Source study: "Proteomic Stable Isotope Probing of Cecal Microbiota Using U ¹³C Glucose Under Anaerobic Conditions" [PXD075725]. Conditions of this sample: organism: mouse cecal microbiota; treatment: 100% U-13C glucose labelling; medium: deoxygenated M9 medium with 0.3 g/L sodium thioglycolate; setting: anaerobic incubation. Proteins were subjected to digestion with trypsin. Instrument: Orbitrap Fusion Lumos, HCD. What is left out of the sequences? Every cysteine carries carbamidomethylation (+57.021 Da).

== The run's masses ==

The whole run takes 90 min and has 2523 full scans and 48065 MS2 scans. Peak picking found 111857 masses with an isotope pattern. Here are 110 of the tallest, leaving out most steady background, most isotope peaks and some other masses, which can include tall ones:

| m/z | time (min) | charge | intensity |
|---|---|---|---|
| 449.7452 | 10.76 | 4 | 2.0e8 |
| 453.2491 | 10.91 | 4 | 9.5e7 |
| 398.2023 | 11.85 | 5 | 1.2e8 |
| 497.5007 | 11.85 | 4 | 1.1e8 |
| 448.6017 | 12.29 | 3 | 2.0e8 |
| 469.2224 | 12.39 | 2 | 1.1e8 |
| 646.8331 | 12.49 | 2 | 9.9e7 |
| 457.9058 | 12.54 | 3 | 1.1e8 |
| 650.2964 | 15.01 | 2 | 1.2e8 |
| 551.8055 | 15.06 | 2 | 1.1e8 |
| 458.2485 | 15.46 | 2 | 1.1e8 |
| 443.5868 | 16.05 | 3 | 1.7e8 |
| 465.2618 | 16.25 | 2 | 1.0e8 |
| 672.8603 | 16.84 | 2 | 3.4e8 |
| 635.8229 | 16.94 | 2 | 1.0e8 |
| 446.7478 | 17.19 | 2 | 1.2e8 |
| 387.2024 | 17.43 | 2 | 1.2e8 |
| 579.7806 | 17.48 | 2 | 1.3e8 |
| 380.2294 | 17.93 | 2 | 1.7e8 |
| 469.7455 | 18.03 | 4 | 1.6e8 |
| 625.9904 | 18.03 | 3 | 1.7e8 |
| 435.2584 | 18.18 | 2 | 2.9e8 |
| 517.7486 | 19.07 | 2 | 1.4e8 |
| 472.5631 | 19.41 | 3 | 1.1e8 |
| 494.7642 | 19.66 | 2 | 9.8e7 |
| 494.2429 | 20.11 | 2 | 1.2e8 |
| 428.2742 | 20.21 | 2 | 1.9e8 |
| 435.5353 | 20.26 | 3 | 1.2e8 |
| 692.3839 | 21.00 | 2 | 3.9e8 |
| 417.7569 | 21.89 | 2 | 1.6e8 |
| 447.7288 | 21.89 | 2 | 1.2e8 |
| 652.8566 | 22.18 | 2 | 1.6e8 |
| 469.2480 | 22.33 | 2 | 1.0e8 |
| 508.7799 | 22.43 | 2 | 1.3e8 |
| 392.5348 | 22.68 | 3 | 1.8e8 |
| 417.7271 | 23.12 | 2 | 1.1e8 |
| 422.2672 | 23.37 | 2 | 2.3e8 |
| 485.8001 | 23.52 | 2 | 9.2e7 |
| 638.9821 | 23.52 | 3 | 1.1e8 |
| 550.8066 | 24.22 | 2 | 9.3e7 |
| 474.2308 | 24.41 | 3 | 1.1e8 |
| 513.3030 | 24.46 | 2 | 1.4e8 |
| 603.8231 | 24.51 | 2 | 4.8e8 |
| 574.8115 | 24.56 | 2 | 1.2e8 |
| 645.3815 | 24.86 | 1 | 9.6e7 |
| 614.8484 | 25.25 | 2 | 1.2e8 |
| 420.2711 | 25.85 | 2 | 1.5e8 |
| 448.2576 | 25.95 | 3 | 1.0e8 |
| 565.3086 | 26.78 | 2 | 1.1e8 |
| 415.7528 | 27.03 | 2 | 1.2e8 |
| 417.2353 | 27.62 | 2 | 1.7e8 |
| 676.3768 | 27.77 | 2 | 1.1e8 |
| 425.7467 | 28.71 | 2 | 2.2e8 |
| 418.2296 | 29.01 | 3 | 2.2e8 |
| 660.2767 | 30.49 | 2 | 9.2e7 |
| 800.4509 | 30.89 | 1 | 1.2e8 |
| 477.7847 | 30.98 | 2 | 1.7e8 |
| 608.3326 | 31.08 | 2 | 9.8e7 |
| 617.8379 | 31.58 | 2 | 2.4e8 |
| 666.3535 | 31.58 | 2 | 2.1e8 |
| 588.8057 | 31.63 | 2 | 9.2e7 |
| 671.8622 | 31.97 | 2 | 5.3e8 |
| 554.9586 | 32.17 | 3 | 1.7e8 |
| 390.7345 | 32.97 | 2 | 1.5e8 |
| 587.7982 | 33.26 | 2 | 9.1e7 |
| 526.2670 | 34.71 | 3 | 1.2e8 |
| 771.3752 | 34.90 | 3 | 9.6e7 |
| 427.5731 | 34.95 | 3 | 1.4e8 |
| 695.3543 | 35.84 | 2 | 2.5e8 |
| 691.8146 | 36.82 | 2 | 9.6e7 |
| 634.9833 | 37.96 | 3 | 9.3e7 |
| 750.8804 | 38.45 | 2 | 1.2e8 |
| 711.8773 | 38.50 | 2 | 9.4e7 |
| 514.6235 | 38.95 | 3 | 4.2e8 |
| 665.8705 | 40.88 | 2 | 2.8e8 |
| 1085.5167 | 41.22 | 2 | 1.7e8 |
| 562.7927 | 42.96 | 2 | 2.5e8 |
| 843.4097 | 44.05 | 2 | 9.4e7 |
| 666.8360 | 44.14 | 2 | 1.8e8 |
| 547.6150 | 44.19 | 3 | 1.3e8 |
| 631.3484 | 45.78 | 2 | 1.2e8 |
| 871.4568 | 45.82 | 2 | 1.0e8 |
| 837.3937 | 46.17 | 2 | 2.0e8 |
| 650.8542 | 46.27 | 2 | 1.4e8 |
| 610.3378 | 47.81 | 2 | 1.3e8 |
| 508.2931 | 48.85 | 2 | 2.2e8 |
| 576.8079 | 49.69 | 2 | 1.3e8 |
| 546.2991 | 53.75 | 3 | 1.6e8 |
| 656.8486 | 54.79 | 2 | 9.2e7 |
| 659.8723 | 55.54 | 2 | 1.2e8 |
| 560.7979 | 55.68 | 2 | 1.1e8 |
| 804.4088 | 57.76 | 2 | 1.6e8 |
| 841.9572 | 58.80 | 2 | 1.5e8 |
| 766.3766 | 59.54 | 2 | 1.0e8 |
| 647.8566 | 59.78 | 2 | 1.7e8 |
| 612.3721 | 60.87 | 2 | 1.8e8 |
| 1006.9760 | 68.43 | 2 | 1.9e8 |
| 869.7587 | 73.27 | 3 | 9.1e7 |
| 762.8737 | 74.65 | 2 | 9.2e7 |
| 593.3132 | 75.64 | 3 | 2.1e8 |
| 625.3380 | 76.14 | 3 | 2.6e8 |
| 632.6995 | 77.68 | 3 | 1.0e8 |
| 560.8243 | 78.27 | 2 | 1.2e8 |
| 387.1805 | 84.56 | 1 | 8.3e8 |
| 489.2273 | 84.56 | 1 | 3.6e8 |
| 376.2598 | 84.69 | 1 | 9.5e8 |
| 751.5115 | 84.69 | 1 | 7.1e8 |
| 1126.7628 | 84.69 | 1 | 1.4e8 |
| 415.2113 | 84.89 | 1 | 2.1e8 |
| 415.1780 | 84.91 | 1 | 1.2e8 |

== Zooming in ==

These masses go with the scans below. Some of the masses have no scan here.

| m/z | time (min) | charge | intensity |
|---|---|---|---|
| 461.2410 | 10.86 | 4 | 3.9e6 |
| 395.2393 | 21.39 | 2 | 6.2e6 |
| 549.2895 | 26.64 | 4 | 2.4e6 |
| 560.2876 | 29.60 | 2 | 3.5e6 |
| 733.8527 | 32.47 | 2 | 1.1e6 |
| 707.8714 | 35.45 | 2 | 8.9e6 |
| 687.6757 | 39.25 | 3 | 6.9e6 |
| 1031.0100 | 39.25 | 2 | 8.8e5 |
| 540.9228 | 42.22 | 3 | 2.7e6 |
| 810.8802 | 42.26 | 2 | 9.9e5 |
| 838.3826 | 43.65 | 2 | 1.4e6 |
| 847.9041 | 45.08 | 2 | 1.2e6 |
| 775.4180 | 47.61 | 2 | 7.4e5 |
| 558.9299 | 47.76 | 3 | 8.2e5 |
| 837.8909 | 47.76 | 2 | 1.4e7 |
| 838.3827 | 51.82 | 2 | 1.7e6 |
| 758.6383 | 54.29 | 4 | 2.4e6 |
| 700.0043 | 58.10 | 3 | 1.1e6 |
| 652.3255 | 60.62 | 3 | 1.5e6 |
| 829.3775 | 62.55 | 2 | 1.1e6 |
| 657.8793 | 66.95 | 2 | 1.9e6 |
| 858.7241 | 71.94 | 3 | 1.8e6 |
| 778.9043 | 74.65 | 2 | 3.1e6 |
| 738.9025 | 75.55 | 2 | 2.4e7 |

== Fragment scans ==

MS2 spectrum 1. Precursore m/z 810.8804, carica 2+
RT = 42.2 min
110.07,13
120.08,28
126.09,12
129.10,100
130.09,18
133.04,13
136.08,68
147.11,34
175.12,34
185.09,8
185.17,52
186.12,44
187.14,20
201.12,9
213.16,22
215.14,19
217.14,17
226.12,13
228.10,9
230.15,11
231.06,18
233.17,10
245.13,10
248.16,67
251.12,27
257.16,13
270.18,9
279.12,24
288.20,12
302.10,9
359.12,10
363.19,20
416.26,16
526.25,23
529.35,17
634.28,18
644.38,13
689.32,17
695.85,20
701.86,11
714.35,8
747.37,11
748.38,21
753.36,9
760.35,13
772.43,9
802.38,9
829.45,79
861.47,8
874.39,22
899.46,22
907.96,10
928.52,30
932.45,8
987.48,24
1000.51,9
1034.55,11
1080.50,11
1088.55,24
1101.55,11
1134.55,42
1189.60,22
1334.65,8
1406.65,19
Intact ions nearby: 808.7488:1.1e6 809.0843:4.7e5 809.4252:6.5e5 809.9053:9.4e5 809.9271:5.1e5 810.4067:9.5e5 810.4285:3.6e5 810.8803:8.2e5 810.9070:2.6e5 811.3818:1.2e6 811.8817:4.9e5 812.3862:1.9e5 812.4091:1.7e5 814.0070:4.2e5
Peaks accounted for: 147.11: y1, 363.19: y3, 526.25: y4, 689.32: y5, 760.35: y6, 874.39: y7, 987.48: y8, 1134.55: y9, 695.85: y12²⁺, 753.36: y13²⁺, 231.06: b2, 302.10: b3, 359.12: b4, 634.28: b6, 747.37: b7, 932.45: b9, 129.10: y1-H2O, 130.09: y1-NH3, 802.38: prec-NH3²⁺, 257.16: int AGK, 120.08: imm. F, 136.08: imm. Y
Proposed peptides:
1. DDAGKFLNAYYESK [confident, 99%]
Probable second peptide in the scan: MLFQTTPEQEQLR (2+), giving 175.12: y1, 245.13: b2, 288.20: y2, 416.26: y3, 899.46: y7, 1000.51: y8, 1101.55: y9

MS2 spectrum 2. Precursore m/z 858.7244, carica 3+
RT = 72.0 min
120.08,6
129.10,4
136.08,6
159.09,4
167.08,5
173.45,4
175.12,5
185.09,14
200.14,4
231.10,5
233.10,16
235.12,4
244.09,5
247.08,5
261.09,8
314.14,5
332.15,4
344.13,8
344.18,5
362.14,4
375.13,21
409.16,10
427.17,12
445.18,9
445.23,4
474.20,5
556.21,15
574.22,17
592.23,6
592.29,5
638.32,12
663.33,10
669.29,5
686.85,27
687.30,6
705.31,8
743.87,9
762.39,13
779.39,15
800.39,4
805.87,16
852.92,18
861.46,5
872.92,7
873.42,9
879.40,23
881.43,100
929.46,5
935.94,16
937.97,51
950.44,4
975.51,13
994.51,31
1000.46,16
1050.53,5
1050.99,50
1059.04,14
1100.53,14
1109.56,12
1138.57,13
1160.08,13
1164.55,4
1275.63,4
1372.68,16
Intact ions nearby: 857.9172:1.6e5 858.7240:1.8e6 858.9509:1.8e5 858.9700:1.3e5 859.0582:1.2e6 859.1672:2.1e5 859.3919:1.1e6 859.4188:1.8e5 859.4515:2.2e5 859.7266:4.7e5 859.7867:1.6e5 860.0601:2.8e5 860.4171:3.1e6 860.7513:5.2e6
Peaks accounted for: 175.12: y1, 950.44: y7, 805.87: y13²⁺, 879.40: y14²⁺, 935.94: y15²⁺, 1000.46: y16²⁺, 1050.99: y17²⁺, 1100.53: y18²⁺, 1164.55: y19²⁺, 247.08: b2, 375.13: b3, 474.20: b4, 344.13: int ETM-H2O, 344.18: int TEI, 362.14: int ETM, 120.08: imm. F
Proposed peptides:
1. MDQVTEIFGQNVFDEETMRER [probable, 90%]

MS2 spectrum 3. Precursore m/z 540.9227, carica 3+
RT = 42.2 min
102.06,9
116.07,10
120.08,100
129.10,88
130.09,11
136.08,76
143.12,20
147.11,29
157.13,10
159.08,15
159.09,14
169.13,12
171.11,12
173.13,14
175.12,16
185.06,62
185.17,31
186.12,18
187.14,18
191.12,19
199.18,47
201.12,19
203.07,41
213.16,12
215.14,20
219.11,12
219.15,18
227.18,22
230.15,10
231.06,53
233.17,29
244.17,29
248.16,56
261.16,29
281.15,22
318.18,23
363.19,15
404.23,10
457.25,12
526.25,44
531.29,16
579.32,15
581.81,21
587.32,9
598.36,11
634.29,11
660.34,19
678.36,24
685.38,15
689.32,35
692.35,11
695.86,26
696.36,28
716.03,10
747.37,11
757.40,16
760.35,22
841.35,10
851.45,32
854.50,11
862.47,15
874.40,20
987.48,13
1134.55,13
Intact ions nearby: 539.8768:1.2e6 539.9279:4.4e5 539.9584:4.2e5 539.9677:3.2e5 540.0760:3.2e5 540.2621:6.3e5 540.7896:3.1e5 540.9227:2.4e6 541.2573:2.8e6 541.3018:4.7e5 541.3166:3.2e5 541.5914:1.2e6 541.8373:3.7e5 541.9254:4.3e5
The same neutral mass as scan 1, at another charge and at about the same time. Shared peaks include that scan's y3, y4, y5, y6, y7, y8, y9 and y12²⁺.
Peaks accounted for: 147.11: y1, 363.19: y3, 526.25: y4, 689.32: y5, 760.35: y6, 874.40: y7, 987.48: y8, 1134.55: y9, 660.34: y11²⁺, 695.86: y12²⁺, 231.06: b2, 634.29: b6, 747.37: b7, 129.10: y1-H2O, 130.09: y1-NH3, 203.07: a2, 404.23: int AGKF, 102.06: imm. E, 120.08: imm. F, 136.08: imm. Y, 696.36: y12²⁺ iso1
Proposed peptides:
1. DDAGKFLNAYYESK [confident, 99%]

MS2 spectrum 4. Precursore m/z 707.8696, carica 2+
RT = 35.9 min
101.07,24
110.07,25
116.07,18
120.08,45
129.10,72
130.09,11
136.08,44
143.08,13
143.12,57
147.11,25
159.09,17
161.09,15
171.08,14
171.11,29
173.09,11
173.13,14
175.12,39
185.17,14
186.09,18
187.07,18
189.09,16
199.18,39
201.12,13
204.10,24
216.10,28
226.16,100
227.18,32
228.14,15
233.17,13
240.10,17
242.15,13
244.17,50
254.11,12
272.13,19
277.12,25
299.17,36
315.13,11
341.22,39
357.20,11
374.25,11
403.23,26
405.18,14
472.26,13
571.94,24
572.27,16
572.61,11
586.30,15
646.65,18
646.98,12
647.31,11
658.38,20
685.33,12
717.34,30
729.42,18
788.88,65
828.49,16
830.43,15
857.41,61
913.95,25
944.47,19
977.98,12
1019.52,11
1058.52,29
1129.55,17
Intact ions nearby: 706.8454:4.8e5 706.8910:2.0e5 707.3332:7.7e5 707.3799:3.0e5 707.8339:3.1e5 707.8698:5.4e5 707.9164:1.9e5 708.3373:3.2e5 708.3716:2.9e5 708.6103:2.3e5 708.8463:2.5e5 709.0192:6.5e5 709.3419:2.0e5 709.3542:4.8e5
Peaks accounted for: 147.11: y1, 658.38: y6, 729.42: y7, 828.49: y8, 216.10: b2, 129.10: y1-H2O, 130.09: y1-NH3, 101.07: imm. Q, 159.09: imm. W
Proposed peptides:
1. SQWNAVAPAEITK [probable, 90%]

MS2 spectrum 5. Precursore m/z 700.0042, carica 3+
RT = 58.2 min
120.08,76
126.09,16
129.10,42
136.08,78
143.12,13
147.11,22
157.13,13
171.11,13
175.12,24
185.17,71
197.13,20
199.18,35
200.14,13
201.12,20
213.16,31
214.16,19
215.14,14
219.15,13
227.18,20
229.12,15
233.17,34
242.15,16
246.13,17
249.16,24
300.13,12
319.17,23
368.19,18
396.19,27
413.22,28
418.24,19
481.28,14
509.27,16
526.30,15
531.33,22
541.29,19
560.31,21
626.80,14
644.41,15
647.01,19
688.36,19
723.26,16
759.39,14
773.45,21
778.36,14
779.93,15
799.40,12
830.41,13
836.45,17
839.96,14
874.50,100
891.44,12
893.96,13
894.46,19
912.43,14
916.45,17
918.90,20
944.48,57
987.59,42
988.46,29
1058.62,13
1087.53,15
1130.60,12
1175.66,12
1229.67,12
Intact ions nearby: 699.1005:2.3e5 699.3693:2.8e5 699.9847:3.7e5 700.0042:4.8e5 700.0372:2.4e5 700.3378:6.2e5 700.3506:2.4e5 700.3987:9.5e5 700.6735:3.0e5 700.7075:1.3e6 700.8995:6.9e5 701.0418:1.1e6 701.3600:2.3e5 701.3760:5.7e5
Peaks accounted for: 175.12: y1, 541.29: y5, 688.36: y6, 759.39: y7, 988.46: y9, 1087.53: y10, 242.15: b2, 830.41: b8-H2O, 214.16: a2, 120.08: imm. F, 136.08: imm. Y
Proposed peptides:
1. QLASYADVYVNDAFGTAHR [probable, 90%]

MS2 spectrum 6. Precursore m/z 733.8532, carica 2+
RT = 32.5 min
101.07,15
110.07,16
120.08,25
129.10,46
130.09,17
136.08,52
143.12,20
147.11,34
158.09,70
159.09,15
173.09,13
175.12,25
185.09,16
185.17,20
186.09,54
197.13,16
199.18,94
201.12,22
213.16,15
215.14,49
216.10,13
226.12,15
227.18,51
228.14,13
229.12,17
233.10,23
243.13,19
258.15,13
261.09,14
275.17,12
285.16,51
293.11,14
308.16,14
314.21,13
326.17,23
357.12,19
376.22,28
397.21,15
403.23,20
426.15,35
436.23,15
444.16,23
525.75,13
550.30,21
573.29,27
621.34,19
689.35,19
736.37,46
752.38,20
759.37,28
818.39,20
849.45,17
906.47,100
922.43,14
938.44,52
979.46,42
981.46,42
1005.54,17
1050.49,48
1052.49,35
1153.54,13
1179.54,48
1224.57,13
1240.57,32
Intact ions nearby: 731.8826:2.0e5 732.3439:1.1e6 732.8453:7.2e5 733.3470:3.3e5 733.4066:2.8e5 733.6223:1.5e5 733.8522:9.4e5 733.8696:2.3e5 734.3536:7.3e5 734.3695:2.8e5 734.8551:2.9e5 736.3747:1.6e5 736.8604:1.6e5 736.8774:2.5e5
Peaks accounted for: 147.11: y1, 275.17: y2, 376.22: y3, 736.37: y6, 849.45: y7, 906.47: y8, 1005.54: y9, 261.09: b2, 129.10: y1-H2O, 130.09: y1-NH3, 258.15: y2-NH3, 357.12: b3-H2O, 444.16: b4-H2O, 233.10: a2, 101.07: imm. Q
Proposed peptides:
1. EMNSVGISCITQK [confident, 99%]

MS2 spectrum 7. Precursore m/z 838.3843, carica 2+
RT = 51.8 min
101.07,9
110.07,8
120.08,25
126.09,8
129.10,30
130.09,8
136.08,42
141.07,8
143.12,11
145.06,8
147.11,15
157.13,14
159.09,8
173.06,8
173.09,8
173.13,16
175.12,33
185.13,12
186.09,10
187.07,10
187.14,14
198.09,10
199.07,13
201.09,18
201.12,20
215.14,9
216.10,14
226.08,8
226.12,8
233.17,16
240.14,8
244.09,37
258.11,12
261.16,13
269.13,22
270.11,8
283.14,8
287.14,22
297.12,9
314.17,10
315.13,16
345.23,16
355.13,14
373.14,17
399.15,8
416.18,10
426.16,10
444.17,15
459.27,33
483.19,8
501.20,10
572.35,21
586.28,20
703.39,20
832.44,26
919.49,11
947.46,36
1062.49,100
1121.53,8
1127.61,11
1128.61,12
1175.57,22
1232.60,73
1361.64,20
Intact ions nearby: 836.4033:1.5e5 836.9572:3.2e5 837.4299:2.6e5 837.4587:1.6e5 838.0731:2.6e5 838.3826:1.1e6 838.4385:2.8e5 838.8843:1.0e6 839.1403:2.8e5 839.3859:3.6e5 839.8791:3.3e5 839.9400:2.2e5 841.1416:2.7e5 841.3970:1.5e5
Peaks accounted for: 175.12: y1, 345.23: y3, 459.27: y4, 572.35: y5, 703.39: y6, 832.44: y7, 947.46: y8, 1062.49: y9, 1175.57: y10, 1232.60: y11, 1361.64: y12, 187.07: b2, 244.09: b3, 315.13: b4, 444.17: b5, 501.20: b6, 226.08: b3-H2O, 297.12: b4-H2O, 426.16: b5-H2O, 483.19: b6-H2O, 216.10: a3, 287.14: a4, 416.18: a5, 145.06: int N(deam)G-CO, 173.06: int N(deam)G, 173.09: int AE-CO, 201.09: int AE, 258.11: int GAE, 373.14: int N(deam)GAE
Proposed peptides:
1. AN(deam)GAEGIDDEMINGIR [probable, 95%]

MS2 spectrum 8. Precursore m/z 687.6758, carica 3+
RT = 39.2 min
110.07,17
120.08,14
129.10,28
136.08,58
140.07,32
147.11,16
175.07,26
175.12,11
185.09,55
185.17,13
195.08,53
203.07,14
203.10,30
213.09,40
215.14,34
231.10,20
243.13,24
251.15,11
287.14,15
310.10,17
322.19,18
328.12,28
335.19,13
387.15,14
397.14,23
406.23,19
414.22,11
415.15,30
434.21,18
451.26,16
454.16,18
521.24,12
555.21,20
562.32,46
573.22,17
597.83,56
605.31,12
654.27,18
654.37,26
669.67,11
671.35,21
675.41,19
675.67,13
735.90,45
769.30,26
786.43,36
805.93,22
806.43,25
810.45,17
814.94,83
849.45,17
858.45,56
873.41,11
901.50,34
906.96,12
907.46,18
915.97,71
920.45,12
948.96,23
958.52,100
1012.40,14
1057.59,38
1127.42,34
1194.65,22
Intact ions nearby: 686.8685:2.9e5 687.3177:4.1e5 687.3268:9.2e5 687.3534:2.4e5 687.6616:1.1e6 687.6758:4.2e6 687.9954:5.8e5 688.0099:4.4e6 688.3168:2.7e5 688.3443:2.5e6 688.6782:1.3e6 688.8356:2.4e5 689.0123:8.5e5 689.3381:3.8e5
Peaks accounted for: 147.11: y1, 335.19: y3, 406.23: y4, 562.32: y6, 675.41: y7, 901.50: y9, 451.26: y9²⁺, 958.52: y10, 1057.59: y11, 1194.65: y12, 597.83: y12²⁺, 654.37: y13²⁺, 735.90: y14²⁺, 786.43: y15²⁺, 814.94: y16²⁺, 858.45: y17²⁺, 915.97: y18²⁺, 231.10: b2, 129.10: y1-H2O, 805.93: y16-H2O²⁺, 849.45: y17-H2O²⁺, 906.96: y18-H2O²⁺, 907.46: y18-NH3²⁺, 213.09: b2-H2O, 328.12: b3-H2O, 415.15: b4-H2O, 573.22: b6-H2O, 948.96: b19-H2O²⁺, 203.10: a2, 175.07: int DS-CO, 203.07: int DS, 215.14: int EI-CO, 243.13: int EI, 251.15: int IH, 414.22: int YIH, 110.07: imm. H, 136.08: imm. Y, 806.43: y16-H2O²⁺ iso1
Proposed peptides:
1. ETDSGTYIHVGPEIGVASTK [confident, 99%]

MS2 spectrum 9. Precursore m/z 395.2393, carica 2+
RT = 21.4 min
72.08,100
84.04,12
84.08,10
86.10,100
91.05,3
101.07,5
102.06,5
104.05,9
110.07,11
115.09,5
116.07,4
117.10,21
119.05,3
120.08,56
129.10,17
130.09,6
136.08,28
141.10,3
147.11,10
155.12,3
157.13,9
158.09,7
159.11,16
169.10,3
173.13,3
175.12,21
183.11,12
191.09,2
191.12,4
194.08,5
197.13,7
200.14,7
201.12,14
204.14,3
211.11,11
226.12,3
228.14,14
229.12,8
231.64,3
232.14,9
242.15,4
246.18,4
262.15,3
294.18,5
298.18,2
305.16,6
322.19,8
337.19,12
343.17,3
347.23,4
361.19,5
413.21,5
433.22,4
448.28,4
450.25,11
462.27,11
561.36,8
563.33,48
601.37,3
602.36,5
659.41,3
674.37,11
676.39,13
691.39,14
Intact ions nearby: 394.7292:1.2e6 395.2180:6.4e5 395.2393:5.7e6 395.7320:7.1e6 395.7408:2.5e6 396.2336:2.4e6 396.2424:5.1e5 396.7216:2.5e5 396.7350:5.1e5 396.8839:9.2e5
Peaks accounted for: 147.11: y1, 246.18: y2, 347.23: y3, 448.28: y4, 561.36: y5, 676.39: y6, 229.12: b2, 129.10: y1-H2O, 130.09: y1-NH3, 211.11: b2-H2O, 201.12: a2, 72.08: imm. V, 84.08: imm. K-NH3, 86.10: imm. L/I
Proposed peptides:
1. IDLTTVK [probable, 95%]

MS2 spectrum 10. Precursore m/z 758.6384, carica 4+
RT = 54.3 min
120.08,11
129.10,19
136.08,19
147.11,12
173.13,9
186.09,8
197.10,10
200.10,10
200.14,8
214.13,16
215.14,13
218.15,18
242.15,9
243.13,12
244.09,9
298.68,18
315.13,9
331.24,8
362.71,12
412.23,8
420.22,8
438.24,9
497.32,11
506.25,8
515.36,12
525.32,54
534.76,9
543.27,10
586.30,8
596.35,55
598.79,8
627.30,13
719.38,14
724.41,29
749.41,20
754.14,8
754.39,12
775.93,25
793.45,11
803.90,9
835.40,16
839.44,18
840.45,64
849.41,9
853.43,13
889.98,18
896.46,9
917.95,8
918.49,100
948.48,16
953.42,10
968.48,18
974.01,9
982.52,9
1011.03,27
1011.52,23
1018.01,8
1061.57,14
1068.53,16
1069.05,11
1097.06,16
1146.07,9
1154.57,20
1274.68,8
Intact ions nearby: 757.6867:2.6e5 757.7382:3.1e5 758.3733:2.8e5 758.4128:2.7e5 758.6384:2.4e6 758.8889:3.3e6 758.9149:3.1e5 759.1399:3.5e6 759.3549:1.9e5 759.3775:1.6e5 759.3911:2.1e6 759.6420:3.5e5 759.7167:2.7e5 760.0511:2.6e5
Peaks accounted for: 754.39: y12²⁺, 1011.03: y16²⁺, 1068.53: y17²⁺, 1097.06: y18²⁺, 968.48: y24³⁺, 839.44: b7, 420.22: b7²⁺, 896.46: b8, 506.25: b9²⁺, 948.48: b16²⁺, 982.52: y8-NH3, 754.14: prec-H2O⁴⁺, 120.08: imm. F, 136.08: imm. Y
Proposed peptides:
1. KYDVVAYGDFRPLLEEHDSIFAYKR [likely, 65%]

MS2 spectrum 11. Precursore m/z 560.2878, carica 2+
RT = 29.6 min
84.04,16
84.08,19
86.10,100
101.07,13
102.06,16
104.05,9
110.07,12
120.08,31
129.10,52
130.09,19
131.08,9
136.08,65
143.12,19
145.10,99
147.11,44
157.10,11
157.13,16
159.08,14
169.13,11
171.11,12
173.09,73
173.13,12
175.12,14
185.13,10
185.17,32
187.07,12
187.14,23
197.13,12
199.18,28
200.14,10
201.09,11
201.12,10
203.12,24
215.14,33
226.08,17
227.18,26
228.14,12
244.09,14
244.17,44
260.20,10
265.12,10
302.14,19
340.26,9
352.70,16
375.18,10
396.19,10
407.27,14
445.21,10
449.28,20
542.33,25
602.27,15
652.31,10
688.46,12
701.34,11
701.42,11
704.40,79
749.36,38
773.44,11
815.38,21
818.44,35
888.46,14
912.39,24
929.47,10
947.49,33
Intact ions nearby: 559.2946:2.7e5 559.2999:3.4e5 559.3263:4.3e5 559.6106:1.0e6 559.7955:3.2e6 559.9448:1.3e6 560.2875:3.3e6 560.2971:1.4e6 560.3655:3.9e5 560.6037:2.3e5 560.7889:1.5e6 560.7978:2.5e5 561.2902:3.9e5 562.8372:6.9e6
Peaks accounted for: 147.11: y1, 260.20: y2, 407.27: y3, 704.40: y6, 352.70: y6²⁺, 818.44: y7, 947.49: y8, 173.09: b2, 302.14: b3, 129.10: y1-H2O, 130.09: y1-NH3, 929.47: y8-H2O, 145.10: a2, 445.21: int PAEF, 84.04: imm. E-H2O, 84.08: imm. K-NH3, 86.10: imm. L/I, 102.06: imm. E, 120.08: imm. F
Proposed peptides:
1. TAENPAEFIK [confident, 99%]

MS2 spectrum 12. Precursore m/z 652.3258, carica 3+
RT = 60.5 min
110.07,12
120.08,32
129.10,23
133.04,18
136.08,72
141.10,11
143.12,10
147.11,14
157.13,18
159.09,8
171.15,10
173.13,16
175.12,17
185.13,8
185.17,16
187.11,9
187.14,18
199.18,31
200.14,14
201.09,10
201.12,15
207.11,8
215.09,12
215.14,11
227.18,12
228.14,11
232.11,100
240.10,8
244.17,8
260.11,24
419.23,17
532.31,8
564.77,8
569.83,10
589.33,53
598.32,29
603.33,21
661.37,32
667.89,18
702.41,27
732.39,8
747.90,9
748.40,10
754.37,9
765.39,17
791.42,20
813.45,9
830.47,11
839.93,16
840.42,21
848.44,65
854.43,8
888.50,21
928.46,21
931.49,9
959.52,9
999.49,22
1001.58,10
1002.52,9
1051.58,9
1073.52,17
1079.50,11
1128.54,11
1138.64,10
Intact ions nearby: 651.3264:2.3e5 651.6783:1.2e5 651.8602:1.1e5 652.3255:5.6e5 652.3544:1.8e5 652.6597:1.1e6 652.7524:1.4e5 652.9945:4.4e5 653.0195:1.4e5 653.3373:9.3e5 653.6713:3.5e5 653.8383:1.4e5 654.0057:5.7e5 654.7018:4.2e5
Peaks accounted for: 175.12: y1, 661.37: y5, 888.50: y7, 1001.58: y8, 1138.64: y9, 569.83: y9²⁺, 667.89: y11²⁺, 747.90: y12²⁺, 791.42: y13²⁺, 848.44: y14²⁺, 260.11: b2, 839.93: y14-NH3²⁺, 133.04: a1, 232.11: a2, 110.07: imm. H, 120.08: imm. F, 748.40: y12²⁺ iso1, 840.42: y14-NH3²⁺ iso1
Proposed peptides:
1. CVNSCPVHINIPEFIR [confident, 99%]

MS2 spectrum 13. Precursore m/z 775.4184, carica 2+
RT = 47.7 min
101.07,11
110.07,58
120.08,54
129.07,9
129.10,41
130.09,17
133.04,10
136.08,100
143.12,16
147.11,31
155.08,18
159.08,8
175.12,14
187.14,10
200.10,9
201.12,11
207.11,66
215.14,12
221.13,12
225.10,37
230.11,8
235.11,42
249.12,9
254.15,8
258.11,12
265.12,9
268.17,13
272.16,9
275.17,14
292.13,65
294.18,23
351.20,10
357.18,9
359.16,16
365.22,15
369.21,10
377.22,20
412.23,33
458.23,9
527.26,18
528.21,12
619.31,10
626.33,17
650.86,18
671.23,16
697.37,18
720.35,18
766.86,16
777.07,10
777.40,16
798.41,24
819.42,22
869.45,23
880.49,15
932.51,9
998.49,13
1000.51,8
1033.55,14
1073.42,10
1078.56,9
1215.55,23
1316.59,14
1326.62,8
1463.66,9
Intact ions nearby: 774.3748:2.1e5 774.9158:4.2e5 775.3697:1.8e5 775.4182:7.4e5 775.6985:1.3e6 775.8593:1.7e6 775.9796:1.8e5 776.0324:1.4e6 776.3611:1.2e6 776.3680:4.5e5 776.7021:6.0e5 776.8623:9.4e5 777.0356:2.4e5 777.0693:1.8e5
Peaks accounted for: 147.11: y1, 275.17: y3, 619.31: y7, 720.35: y8, 819.42: y9, 932.51: y10, 1033.55: y11, 650.86: y14²⁺, 249.12: b2, 129.10: y1-H2O, 130.09: y1-NH3, 221.13: a2, 120.08: imm. F
Proposed peptides:
1. FTPGLTIVTGETGAGK as its M+1 isotope [confident, 99%]

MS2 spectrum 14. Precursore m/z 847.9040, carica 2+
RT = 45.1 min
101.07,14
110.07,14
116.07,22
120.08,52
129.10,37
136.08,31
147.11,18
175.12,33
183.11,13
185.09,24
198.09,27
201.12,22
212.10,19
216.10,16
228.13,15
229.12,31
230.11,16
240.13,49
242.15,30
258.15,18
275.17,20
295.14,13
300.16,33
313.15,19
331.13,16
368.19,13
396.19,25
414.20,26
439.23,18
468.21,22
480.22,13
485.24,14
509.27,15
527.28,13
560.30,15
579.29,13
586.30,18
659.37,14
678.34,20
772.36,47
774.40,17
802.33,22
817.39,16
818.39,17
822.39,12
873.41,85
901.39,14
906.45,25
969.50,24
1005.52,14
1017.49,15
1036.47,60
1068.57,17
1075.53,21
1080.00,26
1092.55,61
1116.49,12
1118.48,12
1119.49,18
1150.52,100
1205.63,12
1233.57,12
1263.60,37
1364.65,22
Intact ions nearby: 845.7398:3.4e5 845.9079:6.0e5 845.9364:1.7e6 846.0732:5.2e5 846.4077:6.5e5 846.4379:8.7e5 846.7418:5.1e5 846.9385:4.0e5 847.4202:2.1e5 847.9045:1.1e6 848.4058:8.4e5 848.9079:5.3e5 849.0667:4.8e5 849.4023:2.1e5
Peaks accounted for: -
Proposed peptides: not identified

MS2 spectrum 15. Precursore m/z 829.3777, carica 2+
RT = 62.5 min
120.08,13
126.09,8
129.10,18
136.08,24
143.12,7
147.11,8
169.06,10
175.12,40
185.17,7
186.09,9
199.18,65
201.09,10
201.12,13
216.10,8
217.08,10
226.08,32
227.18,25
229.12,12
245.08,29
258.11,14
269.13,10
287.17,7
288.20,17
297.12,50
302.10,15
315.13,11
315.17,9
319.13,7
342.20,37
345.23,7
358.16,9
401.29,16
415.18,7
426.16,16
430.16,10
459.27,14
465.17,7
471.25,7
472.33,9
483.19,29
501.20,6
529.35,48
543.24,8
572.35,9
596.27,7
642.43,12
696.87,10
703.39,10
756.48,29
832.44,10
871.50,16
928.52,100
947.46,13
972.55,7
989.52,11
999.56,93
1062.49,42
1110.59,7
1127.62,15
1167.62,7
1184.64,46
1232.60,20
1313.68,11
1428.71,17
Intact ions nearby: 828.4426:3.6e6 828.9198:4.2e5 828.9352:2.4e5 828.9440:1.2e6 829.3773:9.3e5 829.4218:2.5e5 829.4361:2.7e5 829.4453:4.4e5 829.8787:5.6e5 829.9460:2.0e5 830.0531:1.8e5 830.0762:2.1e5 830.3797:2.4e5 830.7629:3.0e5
Compared with scan 7, this peptide measures about 18.01 Da lighter. The peaks in common include scan 7's y3, y4, y5, y6, y7, y8, y9 and y11. Moved by the same mass: scan 7's b2 to 169.06, b3 to 226.08, b4 to 297.12, b5 to 426.16, b6 to 483.19.
Peaks accounted for: 175.12: y1, 288.20: y2, 345.23: y3, 459.27: y4, 572.35: y5, 703.39: y6, 832.44: y7, 947.46: y8, 1062.49: y9, 1232.60: y11, 169.06: b2, 226.08: b3, 297.12: b4, 426.16: b5, 483.19: b6, 596.27: b7, 465.17: b6-H2O, 269.13: a4, 258.11: int GAE, 315.13: int GAEG, 415.18: int EGID
Proposed peptides:
1. AN(-nh3)GAEGIDDEMINGIR [likely, 65%]

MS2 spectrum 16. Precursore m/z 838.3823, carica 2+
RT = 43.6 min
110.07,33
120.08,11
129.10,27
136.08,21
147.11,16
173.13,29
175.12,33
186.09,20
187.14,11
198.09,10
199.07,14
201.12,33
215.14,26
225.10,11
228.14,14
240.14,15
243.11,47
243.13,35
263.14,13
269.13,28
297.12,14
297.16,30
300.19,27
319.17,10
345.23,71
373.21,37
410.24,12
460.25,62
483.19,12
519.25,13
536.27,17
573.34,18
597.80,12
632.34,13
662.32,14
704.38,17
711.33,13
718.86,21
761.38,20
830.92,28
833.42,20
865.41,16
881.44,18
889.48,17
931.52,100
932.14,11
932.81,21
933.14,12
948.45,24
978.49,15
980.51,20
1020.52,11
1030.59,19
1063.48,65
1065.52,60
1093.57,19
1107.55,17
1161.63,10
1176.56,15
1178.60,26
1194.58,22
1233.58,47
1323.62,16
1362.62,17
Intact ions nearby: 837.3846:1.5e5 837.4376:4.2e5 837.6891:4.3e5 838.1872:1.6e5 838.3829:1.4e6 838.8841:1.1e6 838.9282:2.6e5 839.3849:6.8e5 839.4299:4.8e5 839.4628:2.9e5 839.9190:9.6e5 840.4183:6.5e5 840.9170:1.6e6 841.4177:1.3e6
Peaks accounted for: 175.12: y1, 345.23: y3, 460.25: y4, 573.34: y5, 704.38: y6, 833.42: y7, 948.45: y8, 1063.48: y9, 1176.56: y10, 1233.58: y11, 1362.62: y12, 186.09: b2, 243.11: b3, 225.10: b3-H2O, 297.12: b4-NH3, 483.19: b6-NH3
Proposed peptides:
1. ANGAEGIDDEMIN(deam)GIR [confident, 99%]

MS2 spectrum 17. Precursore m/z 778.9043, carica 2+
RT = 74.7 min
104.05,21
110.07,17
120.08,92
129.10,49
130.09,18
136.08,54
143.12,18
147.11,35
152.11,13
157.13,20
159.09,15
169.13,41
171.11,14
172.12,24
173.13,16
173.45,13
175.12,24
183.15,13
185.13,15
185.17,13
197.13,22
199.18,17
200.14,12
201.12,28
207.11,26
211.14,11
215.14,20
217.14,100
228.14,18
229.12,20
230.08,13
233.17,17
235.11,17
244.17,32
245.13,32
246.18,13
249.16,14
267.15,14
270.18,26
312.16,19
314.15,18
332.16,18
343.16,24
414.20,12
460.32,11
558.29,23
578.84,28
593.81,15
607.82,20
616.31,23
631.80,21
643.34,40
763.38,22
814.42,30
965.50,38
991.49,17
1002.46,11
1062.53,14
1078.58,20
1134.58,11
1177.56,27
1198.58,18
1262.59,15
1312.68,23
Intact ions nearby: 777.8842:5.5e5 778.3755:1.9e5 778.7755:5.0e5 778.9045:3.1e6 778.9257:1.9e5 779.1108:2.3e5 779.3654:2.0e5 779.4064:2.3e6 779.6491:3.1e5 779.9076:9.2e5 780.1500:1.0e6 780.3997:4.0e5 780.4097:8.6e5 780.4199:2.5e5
Peaks accounted for: 147.11: y1, 246.18: y2, 460.32: y4, 965.50: y8, 1078.58: y9, 1312.68: y11, 245.13: b2, 332.16: b3, 129.10: y1-H2O, 130.09: y1-NH3, 314.15: b3-H2O, 217.14: a2, 343.16: int IND, 104.05: imm. M, 120.08: imm. F
Proposed peptides:
1. MLSFINDEFTIVK [confident, 99%]

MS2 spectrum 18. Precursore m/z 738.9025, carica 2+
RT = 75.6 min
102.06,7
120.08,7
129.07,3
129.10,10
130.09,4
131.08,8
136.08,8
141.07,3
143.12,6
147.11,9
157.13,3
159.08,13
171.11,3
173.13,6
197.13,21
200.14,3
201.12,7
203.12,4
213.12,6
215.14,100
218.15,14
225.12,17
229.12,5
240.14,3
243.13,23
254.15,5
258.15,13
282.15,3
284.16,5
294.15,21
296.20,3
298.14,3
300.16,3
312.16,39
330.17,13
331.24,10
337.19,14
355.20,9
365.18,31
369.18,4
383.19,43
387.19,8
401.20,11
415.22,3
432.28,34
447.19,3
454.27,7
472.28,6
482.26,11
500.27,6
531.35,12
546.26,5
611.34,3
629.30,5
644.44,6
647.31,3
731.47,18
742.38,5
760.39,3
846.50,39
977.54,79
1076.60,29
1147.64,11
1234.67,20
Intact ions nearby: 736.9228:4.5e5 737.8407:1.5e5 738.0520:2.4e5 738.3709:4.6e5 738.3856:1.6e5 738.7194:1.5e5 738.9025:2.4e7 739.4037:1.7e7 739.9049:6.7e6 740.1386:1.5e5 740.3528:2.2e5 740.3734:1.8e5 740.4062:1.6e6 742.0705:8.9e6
Peaks accounted for: 147.11: y1, 218.15: y2, 331.24: y3, 432.28: y4, 531.35: y5, 644.44: y6, 731.47: y7, 846.50: y8, 977.54: y9, 1076.60: y10, 1147.64: y11, 1234.67: y12, 243.13: b2, 330.17: b3, 401.20: b4, 500.27: b5, 129.10: y1-H2O, 130.09: y1-NH3, 200.14: y2-H2O, 201.12: y2-NH3, 225.12: b2-H2O, 312.16: b3-H2O, 383.19: b4-H2O, 482.26: b5-H2O, 102.06: a1, 215.14: a2, 472.28: a5, 131.08: int SA-CO, 141.07: int SA-H2O, 143.12: int AV-CO, 159.08: int SA, 171.11: int AV, 240.14: int SAV-H2O, 258.15: int SAV, 415.22: int DSLV, 447.19: int MDSL
Proposed peptides:
1. ELSAVMDSLVTLAK [confident, 99%]

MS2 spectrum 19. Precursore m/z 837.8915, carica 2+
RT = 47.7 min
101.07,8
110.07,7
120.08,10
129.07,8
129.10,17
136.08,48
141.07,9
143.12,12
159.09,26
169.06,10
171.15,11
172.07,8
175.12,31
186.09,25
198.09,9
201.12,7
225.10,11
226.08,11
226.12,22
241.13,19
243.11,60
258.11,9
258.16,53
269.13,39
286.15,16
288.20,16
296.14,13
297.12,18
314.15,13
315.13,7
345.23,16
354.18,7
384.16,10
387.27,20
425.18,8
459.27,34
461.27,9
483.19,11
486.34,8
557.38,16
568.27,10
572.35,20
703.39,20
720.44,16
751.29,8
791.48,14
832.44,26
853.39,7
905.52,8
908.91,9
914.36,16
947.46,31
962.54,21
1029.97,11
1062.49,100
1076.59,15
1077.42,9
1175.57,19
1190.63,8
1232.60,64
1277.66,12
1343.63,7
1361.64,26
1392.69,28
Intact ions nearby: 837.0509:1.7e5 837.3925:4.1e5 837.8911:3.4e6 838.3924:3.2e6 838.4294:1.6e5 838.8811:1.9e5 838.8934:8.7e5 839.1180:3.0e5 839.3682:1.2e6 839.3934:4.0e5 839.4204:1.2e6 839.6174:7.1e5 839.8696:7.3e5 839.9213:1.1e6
Relative to scan 16, this peptide measures about 0.98 Da lighter. The peaks in common include that scan's b2, b3, y1 and y3. Moved by the same mass: that scan's y4 to 459.27, y5 to 572.35, y6 to 703.39, y7 to 832.44, y8 to 947.46.
Peaks accounted for: 175.12: y1, 288.20: y2, 345.23: y3, 459.27: y4, 572.35: y5, 703.39: y6, 832.44: y7, 947.46: y8, 1062.49: y9, 1175.57: y10, 1232.60: y11, 1361.64: y12, 186.09: b2, 243.11: b3, 314.15: b4, 1343.63: y12-H2O, 169.06: b2-NH3, 225.10: b3-H2O, 226.08: b3-NH3, 296.14: b4-H2O, 297.12: b4-NH3, 425.18: b5-H2O, 483.19: b6-NH3, 286.15: a4, 101.07: int GA-CO, 129.07: int GA, 172.07: int NG, 258.11: int GAE, 315.13: int GAEG
Proposed peptides:
1. ANGAEGIDDEMINGIR [confident, 99%]

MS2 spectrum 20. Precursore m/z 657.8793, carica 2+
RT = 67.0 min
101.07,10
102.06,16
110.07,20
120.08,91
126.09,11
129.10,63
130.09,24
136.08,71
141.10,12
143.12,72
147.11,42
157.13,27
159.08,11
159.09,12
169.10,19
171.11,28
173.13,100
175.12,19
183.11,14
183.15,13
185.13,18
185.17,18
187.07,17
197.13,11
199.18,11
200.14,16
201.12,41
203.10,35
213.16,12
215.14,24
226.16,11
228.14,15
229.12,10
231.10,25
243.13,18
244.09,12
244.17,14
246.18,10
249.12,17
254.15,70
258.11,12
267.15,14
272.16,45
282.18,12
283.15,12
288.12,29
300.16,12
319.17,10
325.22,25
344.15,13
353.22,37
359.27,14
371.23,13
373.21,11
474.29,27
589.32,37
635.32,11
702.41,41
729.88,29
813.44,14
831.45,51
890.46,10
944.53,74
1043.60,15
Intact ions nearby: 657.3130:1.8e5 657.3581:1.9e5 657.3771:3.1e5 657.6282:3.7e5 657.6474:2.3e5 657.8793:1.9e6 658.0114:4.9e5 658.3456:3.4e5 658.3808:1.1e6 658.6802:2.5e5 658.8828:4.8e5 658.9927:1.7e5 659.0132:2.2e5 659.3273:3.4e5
Peaks accounted for: -
Proposed peptides: no peptide assigned

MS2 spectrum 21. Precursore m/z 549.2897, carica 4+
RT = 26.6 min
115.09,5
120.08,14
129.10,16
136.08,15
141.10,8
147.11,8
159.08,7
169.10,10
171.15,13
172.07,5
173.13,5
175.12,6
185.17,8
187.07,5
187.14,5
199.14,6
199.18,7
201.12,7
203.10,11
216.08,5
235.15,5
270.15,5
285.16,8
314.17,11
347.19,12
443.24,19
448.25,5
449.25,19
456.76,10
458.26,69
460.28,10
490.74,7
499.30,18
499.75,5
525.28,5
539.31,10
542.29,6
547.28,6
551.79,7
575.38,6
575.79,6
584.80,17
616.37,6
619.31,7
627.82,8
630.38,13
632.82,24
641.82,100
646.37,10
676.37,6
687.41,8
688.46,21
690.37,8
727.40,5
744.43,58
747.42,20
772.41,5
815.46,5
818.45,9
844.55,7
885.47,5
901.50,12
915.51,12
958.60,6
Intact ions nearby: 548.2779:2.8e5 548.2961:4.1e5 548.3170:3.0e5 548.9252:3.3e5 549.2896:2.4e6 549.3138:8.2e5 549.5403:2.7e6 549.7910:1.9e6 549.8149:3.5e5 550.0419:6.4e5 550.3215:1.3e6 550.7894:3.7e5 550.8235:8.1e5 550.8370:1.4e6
Peaks accounted for: 147.11: y1, 347.19: y3, 460.28: y4, 630.38: y6, 744.43: y7, 815.46: y8, 456.76: y9²⁺, 542.29: y11²⁺, 727.40: y15²⁺, 499.75: b9²⁺, 584.80: b11²⁺, 641.82: b12²⁺, 129.10: y1-H2O, 448.25: y9-NH3²⁺, 490.74: b9-H2O²⁺, 547.28: b10-H2O²⁺, 575.79: b11-H2O²⁺, 632.82: b12-H2O²⁺, 201.12: a2, 285.16: int IGN, 314.17: int IAE
Proposed peptides:
1. EVHHTHLGSIGNPANGLIAEK [confident, 99%]

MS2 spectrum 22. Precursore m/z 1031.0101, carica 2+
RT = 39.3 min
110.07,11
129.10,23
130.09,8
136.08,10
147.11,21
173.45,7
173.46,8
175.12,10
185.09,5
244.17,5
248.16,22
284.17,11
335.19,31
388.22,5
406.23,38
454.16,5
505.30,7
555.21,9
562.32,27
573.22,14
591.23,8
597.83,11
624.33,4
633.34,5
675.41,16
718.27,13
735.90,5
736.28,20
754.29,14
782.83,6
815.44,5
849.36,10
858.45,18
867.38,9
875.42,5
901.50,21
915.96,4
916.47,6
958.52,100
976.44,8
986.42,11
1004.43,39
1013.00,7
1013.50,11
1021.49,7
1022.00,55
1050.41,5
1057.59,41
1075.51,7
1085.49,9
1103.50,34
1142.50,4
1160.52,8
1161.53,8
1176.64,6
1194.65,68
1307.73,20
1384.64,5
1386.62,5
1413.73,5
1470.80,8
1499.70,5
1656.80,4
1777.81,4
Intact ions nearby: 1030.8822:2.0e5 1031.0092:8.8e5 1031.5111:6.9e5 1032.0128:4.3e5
Same neutral mass as scan 8, in a different charge state and at about the same time. Shared peaks include scan 8's y9, y10, y11, y12, y12²⁺, y14²⁺, y17²⁺ and y18²⁺.
Peaks accounted for: 147.11: y1, 248.16: y2, 335.19: y3, 406.23: y4, 505.30: y5, 562.32: y6, 675.41: y7, 901.50: y9, 958.52: y10, 1057.59: y11, 1194.65: y12, 597.83: y12²⁺, 1307.73: y13, 1470.80: y14, 735.90: y14²⁺, 858.45: y17²⁺, 915.96: y18²⁺, 591.23: b6, 754.29: b7, 867.38: b8, 1004.43: b9, 1103.50: b10, 1160.52: b11, 1386.62: b13, 1499.70: b14, 129.10: y1-H2O, 130.09: y1-NH3, 388.22: y4-H2O, 1176.64: y12-H2O, 573.22: b6-H2O, 736.28: b7-H2O, 849.36: b8-H2O, 986.42: b9-H2O, 1085.49: b10-H2O, 976.44: a9, 1075.51: a10, 1022.00: prec-H2O²⁺, 110.07: imm. H, 136.08: imm. Y, 916.47: y18²⁺ iso1, 1161.53: b11 iso1
Proposed peptides:
1. ETDSGTYIHVGPEIGVASTK [confident, 99%]

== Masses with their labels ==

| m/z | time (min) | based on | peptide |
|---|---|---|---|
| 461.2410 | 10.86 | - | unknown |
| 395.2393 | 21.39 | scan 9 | IDLTTVK |
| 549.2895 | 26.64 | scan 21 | EVHHTHLGSIGNPANGLIAEK |
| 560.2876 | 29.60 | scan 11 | TAENPAEFIK |
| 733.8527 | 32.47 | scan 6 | EMNSVGISCITQK |
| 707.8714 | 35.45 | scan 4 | SQWNAVAPAEITK |
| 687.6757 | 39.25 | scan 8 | ETDSGTYIHVGPEIGVASTK |
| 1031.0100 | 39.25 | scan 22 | ETDSGTYIHVGPEIGVASTK |
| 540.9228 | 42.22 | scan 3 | DDAGKFLNAYYESK |
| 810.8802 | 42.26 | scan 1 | DDAGKFLNAYYESK |
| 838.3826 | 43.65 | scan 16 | ANGAEGIDDEMIN(deam)GIR |
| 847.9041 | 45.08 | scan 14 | unknown |
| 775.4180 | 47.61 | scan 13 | FTPGLTIVTGETGAGK as its M+1 isotope |
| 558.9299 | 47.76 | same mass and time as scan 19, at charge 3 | ANGAEGIDDEMINGIR |
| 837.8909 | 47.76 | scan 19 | ANGAEGIDDEMINGIR |
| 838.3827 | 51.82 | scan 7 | AN(deam)GAEGIDDEMINGIR |
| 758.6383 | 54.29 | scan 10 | KYDVVAYGDFRPLLEEHDSIFAYKR (uncertain) |
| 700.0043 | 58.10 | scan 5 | QLASYADVYVNDAFGTAHR |
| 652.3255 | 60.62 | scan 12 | CVNSCPVHINIPEFIR |
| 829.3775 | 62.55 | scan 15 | AN(-nh3)GAEGIDDEMINGIR (uncertain) |
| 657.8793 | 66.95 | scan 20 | unknown |
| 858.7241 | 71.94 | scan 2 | MDQVTEIFGQNVFDEETMRER |
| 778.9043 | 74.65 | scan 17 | MLSFINDEFTIVK |
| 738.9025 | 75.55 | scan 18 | ELSAVMDSLVTLAK |